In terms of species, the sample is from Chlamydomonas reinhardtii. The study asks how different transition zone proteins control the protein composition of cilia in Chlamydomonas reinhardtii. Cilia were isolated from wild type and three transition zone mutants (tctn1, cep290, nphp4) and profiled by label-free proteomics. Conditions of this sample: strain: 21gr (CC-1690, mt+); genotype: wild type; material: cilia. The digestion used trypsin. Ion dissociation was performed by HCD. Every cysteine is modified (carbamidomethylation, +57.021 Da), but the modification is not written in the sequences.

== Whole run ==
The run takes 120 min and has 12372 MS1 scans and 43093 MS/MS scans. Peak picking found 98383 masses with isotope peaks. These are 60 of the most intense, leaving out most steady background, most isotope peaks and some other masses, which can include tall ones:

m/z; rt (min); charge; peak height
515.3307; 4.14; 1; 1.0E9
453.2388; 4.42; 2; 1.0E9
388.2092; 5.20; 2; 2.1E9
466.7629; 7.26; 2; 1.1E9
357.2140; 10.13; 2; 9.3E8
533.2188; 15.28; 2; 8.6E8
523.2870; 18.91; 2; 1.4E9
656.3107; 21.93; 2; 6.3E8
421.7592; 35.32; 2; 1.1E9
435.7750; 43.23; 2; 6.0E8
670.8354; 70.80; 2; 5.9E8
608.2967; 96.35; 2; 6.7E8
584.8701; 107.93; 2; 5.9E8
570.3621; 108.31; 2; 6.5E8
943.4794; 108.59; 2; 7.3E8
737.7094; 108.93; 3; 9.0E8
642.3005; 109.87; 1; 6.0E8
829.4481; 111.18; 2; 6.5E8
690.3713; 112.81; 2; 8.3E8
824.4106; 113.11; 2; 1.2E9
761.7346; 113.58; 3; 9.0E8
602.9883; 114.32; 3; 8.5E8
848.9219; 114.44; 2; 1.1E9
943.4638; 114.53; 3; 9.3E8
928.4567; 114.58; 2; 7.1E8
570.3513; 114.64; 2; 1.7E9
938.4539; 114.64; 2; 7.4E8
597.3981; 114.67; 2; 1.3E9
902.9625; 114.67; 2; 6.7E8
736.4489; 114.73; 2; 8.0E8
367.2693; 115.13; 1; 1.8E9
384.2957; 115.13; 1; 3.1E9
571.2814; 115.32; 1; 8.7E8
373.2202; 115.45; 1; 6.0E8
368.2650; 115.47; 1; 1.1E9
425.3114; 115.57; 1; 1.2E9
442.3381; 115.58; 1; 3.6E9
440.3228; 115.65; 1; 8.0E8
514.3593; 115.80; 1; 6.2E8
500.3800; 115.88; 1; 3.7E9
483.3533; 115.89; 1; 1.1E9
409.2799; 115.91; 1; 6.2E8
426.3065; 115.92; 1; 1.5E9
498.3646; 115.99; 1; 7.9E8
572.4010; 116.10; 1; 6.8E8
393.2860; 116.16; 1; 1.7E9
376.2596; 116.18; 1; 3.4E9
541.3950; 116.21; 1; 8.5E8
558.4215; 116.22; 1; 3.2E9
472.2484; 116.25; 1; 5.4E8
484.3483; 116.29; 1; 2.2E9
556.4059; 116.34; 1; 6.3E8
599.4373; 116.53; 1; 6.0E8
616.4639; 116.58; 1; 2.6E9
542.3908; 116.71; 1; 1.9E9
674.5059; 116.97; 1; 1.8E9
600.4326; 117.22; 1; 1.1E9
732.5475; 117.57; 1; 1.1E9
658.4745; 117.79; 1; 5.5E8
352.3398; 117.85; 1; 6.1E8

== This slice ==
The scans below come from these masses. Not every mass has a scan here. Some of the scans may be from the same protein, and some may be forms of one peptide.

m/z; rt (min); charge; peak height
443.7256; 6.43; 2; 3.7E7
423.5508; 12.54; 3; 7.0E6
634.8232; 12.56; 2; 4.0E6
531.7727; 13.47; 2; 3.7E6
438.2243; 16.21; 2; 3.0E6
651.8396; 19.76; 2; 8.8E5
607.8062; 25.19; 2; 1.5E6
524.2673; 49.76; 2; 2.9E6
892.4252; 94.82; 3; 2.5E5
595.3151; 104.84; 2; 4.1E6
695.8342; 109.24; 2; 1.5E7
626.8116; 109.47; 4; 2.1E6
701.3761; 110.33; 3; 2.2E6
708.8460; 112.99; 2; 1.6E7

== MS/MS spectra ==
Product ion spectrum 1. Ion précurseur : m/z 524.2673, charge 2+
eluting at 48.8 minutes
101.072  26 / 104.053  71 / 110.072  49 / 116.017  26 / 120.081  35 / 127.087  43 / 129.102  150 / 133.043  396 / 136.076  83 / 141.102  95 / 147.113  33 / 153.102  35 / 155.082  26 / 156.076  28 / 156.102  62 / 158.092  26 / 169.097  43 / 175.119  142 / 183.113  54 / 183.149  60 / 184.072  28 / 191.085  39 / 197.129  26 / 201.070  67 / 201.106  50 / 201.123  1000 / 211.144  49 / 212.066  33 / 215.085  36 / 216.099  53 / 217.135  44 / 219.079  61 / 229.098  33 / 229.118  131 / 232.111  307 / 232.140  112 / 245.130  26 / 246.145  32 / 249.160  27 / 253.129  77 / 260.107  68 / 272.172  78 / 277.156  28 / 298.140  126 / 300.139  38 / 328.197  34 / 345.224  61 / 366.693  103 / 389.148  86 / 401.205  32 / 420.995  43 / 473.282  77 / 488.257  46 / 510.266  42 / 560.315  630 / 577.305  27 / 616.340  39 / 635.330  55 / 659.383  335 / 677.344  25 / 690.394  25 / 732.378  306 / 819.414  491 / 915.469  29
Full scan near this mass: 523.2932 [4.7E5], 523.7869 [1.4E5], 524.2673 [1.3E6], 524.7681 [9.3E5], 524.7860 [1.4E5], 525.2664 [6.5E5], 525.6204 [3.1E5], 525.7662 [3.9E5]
Marked peaks: 175.12: y1 | 232.14: y2 | 345.22: y3 | 473.28: y4 | 560.32: y5 | 659.38: y6 | 819.41: y7 | 229.12: b2 | 389.15: b3 | 158.09: y1-NH3 | 328.20: y3-NH3 | 401.21: y7-H2O 2+ | 915.47: y8-NH3 | 201.12: a2 | 216.10: internal SQ | 232.11: internal CV-CO | 260.11: internal CV | 101.07: immonium Q | 133.04: immonium C(cam)
Peptide call: DICVSQLGR - 99%
Protein: AAA+ ATPase domain-containing protein (CHLRE_17g747247v5, A0A2K3CS49)

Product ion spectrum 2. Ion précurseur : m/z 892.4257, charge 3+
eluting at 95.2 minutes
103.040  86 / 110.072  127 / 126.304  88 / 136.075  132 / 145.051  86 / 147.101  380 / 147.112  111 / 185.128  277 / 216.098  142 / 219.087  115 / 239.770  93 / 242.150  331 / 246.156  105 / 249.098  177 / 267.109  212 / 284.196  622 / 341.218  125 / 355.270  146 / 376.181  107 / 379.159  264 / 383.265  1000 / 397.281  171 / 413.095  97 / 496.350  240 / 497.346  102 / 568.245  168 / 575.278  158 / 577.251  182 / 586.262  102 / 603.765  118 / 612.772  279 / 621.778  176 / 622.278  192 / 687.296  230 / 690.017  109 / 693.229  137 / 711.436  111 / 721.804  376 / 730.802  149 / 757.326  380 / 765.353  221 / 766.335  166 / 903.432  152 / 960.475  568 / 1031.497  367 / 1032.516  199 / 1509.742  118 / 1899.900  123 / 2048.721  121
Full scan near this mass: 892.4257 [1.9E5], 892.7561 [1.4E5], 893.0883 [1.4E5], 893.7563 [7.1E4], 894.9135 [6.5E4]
Marked peaks: 147.11: y1 | 376.18: y4 | 575.28: y6 | 960.48: y10 | 1031.50: y11 | 267.11: b2 | 687.30: b6 | 586.26: b11 2+ | 621.78: b12 2+ | 730.80: b14 2+ | 766.34: b15 2+ | 249.10: b2-H2O | 577.25: b11-H2O 2+ | 612.77: b12-H2O 2+ | 721.80: b14-H2O 2+ | 757.33: b15-H2O 2+ | 216.10: internal AGS | 242.15: internal LAG | 110.07: immonium H | 622.28: b12 2+ M+1
Peptide call: EHGPEHPNTATAMSALAGSLQAQGGDK - 90%
Protein: AAA+ ATPase domain-containing protein (CHLRE_17g747247v5, A0A2K3CS49)

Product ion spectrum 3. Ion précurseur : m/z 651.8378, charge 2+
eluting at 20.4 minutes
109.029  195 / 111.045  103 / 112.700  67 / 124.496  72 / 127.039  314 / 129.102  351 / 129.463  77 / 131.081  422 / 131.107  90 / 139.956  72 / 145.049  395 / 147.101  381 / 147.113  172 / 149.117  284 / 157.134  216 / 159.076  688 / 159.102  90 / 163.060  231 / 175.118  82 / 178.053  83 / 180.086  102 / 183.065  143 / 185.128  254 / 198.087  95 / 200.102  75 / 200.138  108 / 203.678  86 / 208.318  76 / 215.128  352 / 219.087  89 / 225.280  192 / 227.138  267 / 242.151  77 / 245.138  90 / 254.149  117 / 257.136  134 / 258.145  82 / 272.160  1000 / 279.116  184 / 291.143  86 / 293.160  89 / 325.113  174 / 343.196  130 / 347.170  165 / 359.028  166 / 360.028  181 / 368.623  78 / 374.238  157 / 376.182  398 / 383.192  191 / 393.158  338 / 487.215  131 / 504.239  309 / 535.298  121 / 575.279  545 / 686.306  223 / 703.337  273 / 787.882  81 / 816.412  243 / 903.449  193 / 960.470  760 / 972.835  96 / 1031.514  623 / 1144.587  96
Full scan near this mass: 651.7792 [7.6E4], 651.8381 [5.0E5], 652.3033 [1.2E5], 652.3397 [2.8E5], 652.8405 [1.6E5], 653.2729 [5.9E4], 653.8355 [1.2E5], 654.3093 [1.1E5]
Relative to scan 2, the neutral mass is about 1372.59 Da lighter. Recurring here: scan 2's y1, y4, y6, y10 and y11.
Marked peaks: 147.11: y1 | 376.18: y4 | 504.24: y5 | 575.28: y6 | 703.34: y7 | 816.41: y8 | 903.45: y9 | 960.47: y10 | 1031.51: y11 | 1144.59: y12 | 159.08: b2 | 272.16: b3 | 343.20: b4 | 129.10: y1-H2O | 487.22: y5-NH3 | 686.31: y7-NH3 | 254.15: b3-H2O | 131.08: a2 | 157.13: internal AL-CO | 185.13: internal AL | 200.10: internal QA | 242.15: internal LQ | 258.15: internal GSL
Peptide call: SALAGSLQAQGGDK - 99%
Protein: AAA+ ATPase domain-containing protein (CHLRE_17g747247v5, A0A2K3CS49)

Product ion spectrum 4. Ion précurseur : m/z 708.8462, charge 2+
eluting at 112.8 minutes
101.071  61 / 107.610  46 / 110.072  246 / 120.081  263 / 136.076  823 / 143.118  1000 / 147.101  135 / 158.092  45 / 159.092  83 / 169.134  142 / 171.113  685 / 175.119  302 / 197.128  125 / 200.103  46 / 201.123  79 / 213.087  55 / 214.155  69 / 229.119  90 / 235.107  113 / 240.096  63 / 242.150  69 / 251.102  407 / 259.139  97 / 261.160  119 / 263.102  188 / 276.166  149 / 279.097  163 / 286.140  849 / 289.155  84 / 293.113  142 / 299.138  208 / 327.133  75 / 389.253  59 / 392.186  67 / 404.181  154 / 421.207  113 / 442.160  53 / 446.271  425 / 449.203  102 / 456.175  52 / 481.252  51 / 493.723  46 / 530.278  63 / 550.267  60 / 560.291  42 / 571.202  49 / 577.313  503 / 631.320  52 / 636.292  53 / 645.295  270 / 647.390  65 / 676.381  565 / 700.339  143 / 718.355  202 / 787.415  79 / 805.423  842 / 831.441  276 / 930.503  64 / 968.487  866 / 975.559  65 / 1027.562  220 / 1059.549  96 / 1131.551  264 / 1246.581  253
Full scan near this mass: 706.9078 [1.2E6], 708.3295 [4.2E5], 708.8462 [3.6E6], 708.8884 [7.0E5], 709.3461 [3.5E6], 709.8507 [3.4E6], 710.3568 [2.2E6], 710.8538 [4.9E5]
Marked peaks: 175.12: y1 | 276.17: y2 | 389.25: y3 | 446.27: y4 | 577.31: y5 | 676.38: y6 | 805.42: y7 | 968.49: y8 | 1131.55: y9 | 1246.58: y10 | 171.11: b2 | 286.14: b3 | 449.20: b4 | 158.09: y1-NH3 | 259.14: y2-NH3 | 560.29: y5-NH3 | 787.42: y7-H2O | 143.12: a2 | 421.21: a4 | 201.12: internal LD-CO | 229.12: internal LD | 251.10: internal DY-CO | 279.10: internal DY | 293.11: internal YE | 299.14: internal YY-CO | 327.13: internal YY | 442.16: internal DYY | 456.18: internal YYE | 571.20: internal DYYE | 136.08: immonium Y
Peptide call: GLDYYEVMGLTR - 99%
Protein: Uncharacterized protein (CHLRE_12g511050v5, A8IKR9)

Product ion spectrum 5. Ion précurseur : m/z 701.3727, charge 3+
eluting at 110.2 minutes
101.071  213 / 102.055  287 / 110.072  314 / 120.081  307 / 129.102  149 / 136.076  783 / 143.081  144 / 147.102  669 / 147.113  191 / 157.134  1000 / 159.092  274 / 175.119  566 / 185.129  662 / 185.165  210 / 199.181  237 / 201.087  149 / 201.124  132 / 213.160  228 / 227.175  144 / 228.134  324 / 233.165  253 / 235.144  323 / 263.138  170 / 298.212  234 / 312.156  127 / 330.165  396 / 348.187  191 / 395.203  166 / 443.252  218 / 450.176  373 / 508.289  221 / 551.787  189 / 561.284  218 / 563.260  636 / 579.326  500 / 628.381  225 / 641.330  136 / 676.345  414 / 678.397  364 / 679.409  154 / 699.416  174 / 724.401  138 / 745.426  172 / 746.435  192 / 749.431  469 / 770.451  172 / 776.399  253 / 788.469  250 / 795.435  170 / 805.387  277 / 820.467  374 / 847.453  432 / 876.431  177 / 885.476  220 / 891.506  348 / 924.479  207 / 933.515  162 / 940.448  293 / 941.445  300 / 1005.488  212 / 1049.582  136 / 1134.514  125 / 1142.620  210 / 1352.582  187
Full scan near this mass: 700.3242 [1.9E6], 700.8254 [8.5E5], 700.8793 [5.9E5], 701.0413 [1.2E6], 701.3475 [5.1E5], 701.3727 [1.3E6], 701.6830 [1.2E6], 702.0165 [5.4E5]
Marked peaks: 175.12: y1 | 395.20: y3 | 508.29: y4 | 579.33: y5 | 678.40: y6 | 749.43: y7 | 820.47: y8 | 891.51: y9 | 1049.58: y11 | 724.40: b6 | 795.44: b7 | 924.48: b8 | 641.33: b12 2+ | 561.28: b10-H2O 2+ | 201.12: a2 | 101.07: immonium Q | 102.06: immonium E | 136.08: immonium Y
Peptide call: LDRLPEAEQSAAAAVALYGR at M+1 - 98%
Protein: AAA+ ATPase domain-containing protein (CHLRE_17g747247v5, A0A2K3CS49)

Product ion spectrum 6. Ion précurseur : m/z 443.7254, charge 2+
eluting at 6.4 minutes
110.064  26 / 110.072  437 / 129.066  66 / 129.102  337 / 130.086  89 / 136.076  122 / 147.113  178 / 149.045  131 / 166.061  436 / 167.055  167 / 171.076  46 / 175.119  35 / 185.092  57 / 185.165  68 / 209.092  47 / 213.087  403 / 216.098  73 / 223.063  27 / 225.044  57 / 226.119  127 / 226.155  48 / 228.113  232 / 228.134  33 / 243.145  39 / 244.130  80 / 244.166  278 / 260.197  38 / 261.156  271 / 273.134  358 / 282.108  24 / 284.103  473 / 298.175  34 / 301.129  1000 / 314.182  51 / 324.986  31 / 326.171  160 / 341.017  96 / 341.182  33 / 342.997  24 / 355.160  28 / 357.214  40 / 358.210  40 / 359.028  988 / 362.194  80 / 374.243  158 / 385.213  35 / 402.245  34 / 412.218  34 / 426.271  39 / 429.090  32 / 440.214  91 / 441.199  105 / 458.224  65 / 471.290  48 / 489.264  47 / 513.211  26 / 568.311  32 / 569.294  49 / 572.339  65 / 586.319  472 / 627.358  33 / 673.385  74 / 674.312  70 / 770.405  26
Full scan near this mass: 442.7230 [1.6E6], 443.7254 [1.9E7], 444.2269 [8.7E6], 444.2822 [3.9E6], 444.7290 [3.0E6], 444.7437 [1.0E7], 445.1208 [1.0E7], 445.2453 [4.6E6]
Marked peaks: 147.11: y1 | 261.16: y2 | 374.24: y3 | 489.26: y4 | 586.32: y5 | 362.19: y6 2+ | 301.13: b2 | 513.21: b4 | 129.10: y1-H2O | 130.09: y1-NH3 | 243.15: y2-H2O | 244.13: y2-NH3 | 357.21: y3-NH3 | 568.31: y5-H2O | 569.29: y5-NH3 | 273.13: a2 | 326.17: internal PDI | 440.21: internal PDIN | 110.07: immonium H | 136.08: immonium Y
Peptide call: YHPDINK - 99%
Protein: Uncharacterized protein (CHLRE_12g511050v5, A8IKR9)

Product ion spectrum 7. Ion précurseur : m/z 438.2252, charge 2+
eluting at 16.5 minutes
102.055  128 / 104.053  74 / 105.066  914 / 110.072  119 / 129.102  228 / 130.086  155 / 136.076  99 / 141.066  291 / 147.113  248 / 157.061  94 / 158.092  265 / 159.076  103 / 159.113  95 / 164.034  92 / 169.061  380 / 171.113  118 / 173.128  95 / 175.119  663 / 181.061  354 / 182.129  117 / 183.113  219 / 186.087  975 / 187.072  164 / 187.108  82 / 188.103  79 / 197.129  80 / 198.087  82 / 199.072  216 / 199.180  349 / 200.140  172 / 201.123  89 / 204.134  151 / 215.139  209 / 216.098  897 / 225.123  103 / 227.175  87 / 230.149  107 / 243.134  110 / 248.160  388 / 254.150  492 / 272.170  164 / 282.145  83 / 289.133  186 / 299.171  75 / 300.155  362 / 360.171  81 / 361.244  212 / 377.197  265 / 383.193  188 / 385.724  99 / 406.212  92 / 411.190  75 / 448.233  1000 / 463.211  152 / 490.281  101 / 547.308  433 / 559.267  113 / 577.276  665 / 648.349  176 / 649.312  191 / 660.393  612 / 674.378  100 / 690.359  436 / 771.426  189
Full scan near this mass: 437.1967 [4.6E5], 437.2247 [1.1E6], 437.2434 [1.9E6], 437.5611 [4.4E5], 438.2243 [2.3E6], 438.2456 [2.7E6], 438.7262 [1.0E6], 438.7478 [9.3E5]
Marked peaks: 175.12: y1 | 377.20: y3 | 448.23: y4 | 577.28: y5 | 690.36: y6 | 186.09: b2 | 299.17: b3 | 289.13: y2-NH3 | 360.17: y3-NH3 | 559.27: y5-H2O | 169.06: b2-NH3 | 282.15: b3-NH3 | 411.19: b4-NH3 | 158.09: a2 | 102.06: immonium E | 104.05: immonium M
Peptide call: ANLEAAMR - 99%
Protein: AAA+ ATPase domain-containing protein (CHLRE_17g747247v5, A0A2K3CS49)

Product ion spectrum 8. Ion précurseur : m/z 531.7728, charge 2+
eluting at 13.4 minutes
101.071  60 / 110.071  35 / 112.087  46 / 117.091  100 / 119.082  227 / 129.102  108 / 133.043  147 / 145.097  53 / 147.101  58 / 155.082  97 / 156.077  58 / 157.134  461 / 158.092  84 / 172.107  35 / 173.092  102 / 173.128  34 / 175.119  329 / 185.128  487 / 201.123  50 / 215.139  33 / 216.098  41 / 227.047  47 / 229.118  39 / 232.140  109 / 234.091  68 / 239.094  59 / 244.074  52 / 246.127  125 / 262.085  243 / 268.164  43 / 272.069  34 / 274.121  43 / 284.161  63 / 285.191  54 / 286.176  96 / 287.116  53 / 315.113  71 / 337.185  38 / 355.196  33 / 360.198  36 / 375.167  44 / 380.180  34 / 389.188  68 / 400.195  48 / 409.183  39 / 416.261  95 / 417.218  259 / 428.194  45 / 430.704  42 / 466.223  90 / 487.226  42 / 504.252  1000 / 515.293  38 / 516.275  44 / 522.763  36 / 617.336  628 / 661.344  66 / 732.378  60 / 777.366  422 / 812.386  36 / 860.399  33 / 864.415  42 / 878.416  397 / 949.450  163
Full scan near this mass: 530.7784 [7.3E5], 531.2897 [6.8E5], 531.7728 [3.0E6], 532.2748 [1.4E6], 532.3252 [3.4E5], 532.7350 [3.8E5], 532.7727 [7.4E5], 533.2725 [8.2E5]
Marked peaks: 175.12: y1 | 232.14: y2 | 360.20: y3 | 417.22: y4 | 504.25: y5 | 617.34: y6 | 777.37: y7 | 389.19: y7 2+ | 878.42: y8 | 949.45: y9 | 185.13: b2 | 286.18: b3 | 158.09: y1-NH3 | 400.20: y4-NH3 | 487.23: y5-NH3 | 380.18: y7-H2O 2+ | 860.40: y8-H2O | 430.70: y8-H2O 2+ | 466.22: y9-H2O 2+ | 268.16: b3-H2O | 428.19: b4-H2O | 157.13: a2 | 522.76: parent-H2O 2+ | 145.10: internal AT-CO | 155.08: internal AT-H2O | 173.09: internal AT | 173.13: internal LS-CO | 201.12: internal LS | 234.09: internal TC-CO | 244.07: internal TC-H2O | 246.13: internal CL-CO | 262.09: internal TC | 274.12: internal CL | 375.17: internal TCL | 101.07: immonium Q | 112.09: immonium R-NH3 | 133.04: immonium C(cam)
Peptide call: LATCLSGQGR - 99%
Protein: AAA+ ATPase domain-containing protein (CHLRE_17g747247v5, A0A2K3CS49)

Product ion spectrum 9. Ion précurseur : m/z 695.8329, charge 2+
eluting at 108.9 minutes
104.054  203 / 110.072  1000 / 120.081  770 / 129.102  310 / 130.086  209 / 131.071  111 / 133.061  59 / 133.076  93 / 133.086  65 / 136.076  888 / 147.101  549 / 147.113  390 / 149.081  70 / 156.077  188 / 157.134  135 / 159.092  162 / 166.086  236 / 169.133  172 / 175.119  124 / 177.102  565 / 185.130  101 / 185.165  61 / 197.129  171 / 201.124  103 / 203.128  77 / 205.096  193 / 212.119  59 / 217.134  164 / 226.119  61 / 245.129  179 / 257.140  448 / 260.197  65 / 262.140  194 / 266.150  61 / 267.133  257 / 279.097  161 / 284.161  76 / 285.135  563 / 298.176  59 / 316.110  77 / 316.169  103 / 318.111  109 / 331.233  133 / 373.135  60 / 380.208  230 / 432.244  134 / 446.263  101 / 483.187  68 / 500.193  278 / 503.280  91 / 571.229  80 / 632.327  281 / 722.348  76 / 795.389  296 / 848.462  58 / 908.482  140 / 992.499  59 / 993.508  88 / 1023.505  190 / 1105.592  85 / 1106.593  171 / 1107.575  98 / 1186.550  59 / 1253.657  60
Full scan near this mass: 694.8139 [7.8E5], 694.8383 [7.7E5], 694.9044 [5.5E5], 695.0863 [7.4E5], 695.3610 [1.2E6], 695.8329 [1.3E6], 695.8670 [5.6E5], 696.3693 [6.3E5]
Marked peaks: 147.11: y1 | 260.20: y2 | 331.23: y3 | 446.26: y4 | 632.33: y6 | 795.39: y7 | 908.48: y8 | 1023.51: y9 | 1186.55: y10 | 205.10: b2 | 483.19: b4 | 129.10: y1-H2O | 130.09: y1-NH3 | 177.10: a2 | 373.14: internal GEDA | 120.08: immonium F | 136.08: immonium Y
Peptide call: GFYDLYGEDALK - 99%
Protein: Uncharacterized protein (CHLRE_12g511050v5, A8IKR9)

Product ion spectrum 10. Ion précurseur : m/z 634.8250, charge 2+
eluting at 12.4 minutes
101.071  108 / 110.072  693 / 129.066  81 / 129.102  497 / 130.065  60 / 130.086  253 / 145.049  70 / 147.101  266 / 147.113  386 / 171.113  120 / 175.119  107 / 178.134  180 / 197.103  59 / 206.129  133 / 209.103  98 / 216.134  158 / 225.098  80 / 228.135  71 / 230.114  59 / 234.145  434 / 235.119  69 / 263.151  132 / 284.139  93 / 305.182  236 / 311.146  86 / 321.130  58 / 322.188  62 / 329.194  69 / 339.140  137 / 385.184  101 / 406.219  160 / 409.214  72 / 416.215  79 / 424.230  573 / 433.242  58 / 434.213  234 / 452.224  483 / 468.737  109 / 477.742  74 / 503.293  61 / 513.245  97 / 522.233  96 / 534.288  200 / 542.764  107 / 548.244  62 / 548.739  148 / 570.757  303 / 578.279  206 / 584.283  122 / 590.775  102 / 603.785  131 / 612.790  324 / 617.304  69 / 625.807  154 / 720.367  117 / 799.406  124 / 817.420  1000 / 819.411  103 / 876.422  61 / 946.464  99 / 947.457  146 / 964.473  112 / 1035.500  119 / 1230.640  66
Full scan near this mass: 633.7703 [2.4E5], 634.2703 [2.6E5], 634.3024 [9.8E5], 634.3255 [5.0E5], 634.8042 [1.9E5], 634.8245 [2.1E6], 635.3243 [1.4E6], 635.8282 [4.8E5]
Marked peaks: 147.11: y1 | 234.15: y2 | 305.18: y3 | 433.24: y4 | 534.29: y5 | 720.37: y6 | 817.42: y7 | 409.21: y7 2+ | 477.74: y8 2+ | 578.28: y11 2+ | 171.11: b2 | 228.14: b3 | 452.22: b5 | 1035.50: b10 | 129.10: y1-H2O | 130.09: y1-NH3 | 216.13: y2-H2O | 416.22: y4-NH3 | 799.41: y7-H2O | 468.74: y8-H2O 2+ | 434.21: b5-H2O | 424.23: a5 | 197.10: internal SH-CO | 225.10: internal SH | 230.11: internal TQ | 235.12: internal HP | 284.14: internal PW | 339.14: internal GGSH | 385.18: internal PWT | 513.25: internal PWTQ | 584.28: internal PWTQA | 101.07: immonium Q | 110.07: immonium H
Peptide call: LGGSHPWTQASK - 99%
Protein: AAA+ ATPase domain-containing protein (CHLRE_17g747247v5, A0A2K3CS49)

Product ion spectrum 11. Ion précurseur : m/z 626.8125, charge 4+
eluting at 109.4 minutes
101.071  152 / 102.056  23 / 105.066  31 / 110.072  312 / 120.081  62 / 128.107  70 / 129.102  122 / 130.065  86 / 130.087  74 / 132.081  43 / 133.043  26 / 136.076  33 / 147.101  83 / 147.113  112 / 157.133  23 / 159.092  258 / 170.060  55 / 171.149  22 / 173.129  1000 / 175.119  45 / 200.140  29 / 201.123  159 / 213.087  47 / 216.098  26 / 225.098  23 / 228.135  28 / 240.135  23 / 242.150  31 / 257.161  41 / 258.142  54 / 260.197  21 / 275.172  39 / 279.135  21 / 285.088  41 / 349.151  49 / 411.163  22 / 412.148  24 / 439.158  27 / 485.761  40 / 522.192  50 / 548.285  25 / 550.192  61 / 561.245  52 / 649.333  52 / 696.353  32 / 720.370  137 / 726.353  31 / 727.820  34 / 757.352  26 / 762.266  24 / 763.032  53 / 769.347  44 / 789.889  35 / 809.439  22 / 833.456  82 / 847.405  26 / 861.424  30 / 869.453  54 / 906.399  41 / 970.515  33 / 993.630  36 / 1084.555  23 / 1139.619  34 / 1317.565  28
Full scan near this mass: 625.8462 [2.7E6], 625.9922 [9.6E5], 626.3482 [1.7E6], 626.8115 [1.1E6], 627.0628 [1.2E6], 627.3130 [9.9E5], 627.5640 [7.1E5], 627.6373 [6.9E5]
Marked peaks: 147.11: y1 | 275.17: y2 | 548.29: y4 | 649.33: y5 | 720.37: y6 | 833.46: y7 | 970.52: y8 | 485.76: y8 2+ | 1084.56: y9 | 869.45: y16 2+ | 201.12: b2 | 129.10: y1-H2O | 130.09: y1-NH3 | 257.16: y2-H2O | 258.14: y2-NH3 | 173.13: a2 | 200.14: internal LN-CO | 213.09: internal PD | 228.14: internal LN | 242.15: internal IQ | 439.16: internal GEDH | 101.07: immonium Q | 102.06: immonium E | 110.07: immonium H | 133.04: immonium C(cam)
Peptide call: SIQGEDHPDVGTALNHLATCLQK - 90%
Protein: AAA+ ATPase domain-containing protein (CHLRE_17g747247v5, A0A2K3CS49)

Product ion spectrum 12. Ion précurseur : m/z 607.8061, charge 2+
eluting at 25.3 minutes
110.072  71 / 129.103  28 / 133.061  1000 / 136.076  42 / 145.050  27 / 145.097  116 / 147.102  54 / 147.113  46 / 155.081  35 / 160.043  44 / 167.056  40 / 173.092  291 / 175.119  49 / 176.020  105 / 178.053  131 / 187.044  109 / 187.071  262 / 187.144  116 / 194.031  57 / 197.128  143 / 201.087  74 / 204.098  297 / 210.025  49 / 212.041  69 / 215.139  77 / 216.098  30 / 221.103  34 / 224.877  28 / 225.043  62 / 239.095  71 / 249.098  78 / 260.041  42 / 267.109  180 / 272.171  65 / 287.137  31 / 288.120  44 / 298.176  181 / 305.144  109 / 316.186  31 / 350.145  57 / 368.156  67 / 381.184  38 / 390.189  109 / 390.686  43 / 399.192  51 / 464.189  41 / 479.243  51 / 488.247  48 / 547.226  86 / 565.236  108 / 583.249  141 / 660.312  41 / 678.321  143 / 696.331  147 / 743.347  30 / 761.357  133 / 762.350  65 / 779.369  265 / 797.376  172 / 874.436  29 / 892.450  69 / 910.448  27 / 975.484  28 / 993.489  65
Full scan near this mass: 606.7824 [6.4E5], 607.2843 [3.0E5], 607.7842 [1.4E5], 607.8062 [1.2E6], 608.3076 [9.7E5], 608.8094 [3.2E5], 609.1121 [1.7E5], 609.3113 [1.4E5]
Marked peaks: 133.06: y1 | 204.10: y2 | 305.14: y3 | 267.11: b2 | 368.16: b3 | 583.25: b5 | 696.33: b6 | 797.38: b7 | 399.19: b7 2+ | 187.07: y2-NH3 | 287.14: y3-H2O | 288.12: y3-NH3 | 249.10: b2-H2O | 350.15: b3-H2O | 464.19: b4-H2O | 565.24: b5-H2O | 678.32: b6-H2O | 779.37: b7-H2O | 390.19: b7-H2O 2+ | 892.45: b8-H2O | 993.49: b9-H2O | 145.10: internal TA-CO | 155.08: internal TA-H2O | 173.09: internal TA | 187.14: internal TL-CO | 197.13: internal TL-H2O | 215.14: internal TL | 216.10: internal TN | 298.18: internal TLT-H2O | 316.19: internal TLT | 110.07: immonium H
Peptide call: EHTNTLTITAN - 99%
Protein: AAA+ ATPase domain-containing protein (CHLRE_17g747247v5, A0A2K3CS49)

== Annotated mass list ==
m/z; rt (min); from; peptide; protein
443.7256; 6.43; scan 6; YHPDINK; Uncharacterized protein (A8IKR9)
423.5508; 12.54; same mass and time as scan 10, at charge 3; LGGSHPWTQASK; AAA+ ATPase domain-containing protein (A0A2K3CS49)
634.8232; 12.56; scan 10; LGGSHPWTQASK; AAA+ ATPase domain-containing protein (A0A2K3CS49)
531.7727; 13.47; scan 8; LATCLSGQGR; AAA+ ATPase domain-containing protein (A0A2K3CS49)
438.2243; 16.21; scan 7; ANLEAAMR; AAA+ ATPase domain-containing protein (A0A2K3CS49)
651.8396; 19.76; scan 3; SALAGSLQAQGGDK; AAA+ ATPase domain-containing protein (A0A2K3CS49)
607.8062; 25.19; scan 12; EHTNTLTITAN; AAA+ ATPase domain-containing protein (A0A2K3CS49)
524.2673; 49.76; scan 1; DICVSQLGR; AAA+ ATPase domain-containing protein (A0A2K3CS49)
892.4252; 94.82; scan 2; EHGPEHPNTATAMSALAGSLQAQGGDK; AAA+ ATPase domain-containing protein (A0A2K3CS49)
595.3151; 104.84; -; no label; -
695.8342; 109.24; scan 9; GFYDLYGEDALK; Uncharacterized protein (A8IKR9)
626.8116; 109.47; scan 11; SIQGEDHPDVGTALNHLATCLQK; AAA+ ATPase domain-containing protein (A0A2K3CS49)
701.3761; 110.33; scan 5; LDRLPEAEQSAAAAVALYGR at M+1; AAA+ ATPase domain-containing protein (A0A2K3CS49)
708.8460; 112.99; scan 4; GLDYYEVMGLTR; Uncharacterized protein (A8IKR9)

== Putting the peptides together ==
- Scans 1, 2, 3, 5, 7, 8, 10, 11 and 12: 9 peptides of AAA+ ATPase domain-containing protein (CHLRE_17g747247v5, A0A2K3CS49). These scans cover residues 1616-1642, 1655-1684, 1701-1743 and 1789-1808 of its 1846 residues.
- Scans 4, 6 and 9: 3 peptides of Uncharacterized protein (CHLRE_12g511050v5, A8IKR9). These scans cover residues 4-15, 33-39 and 64-75 of its 346 residues.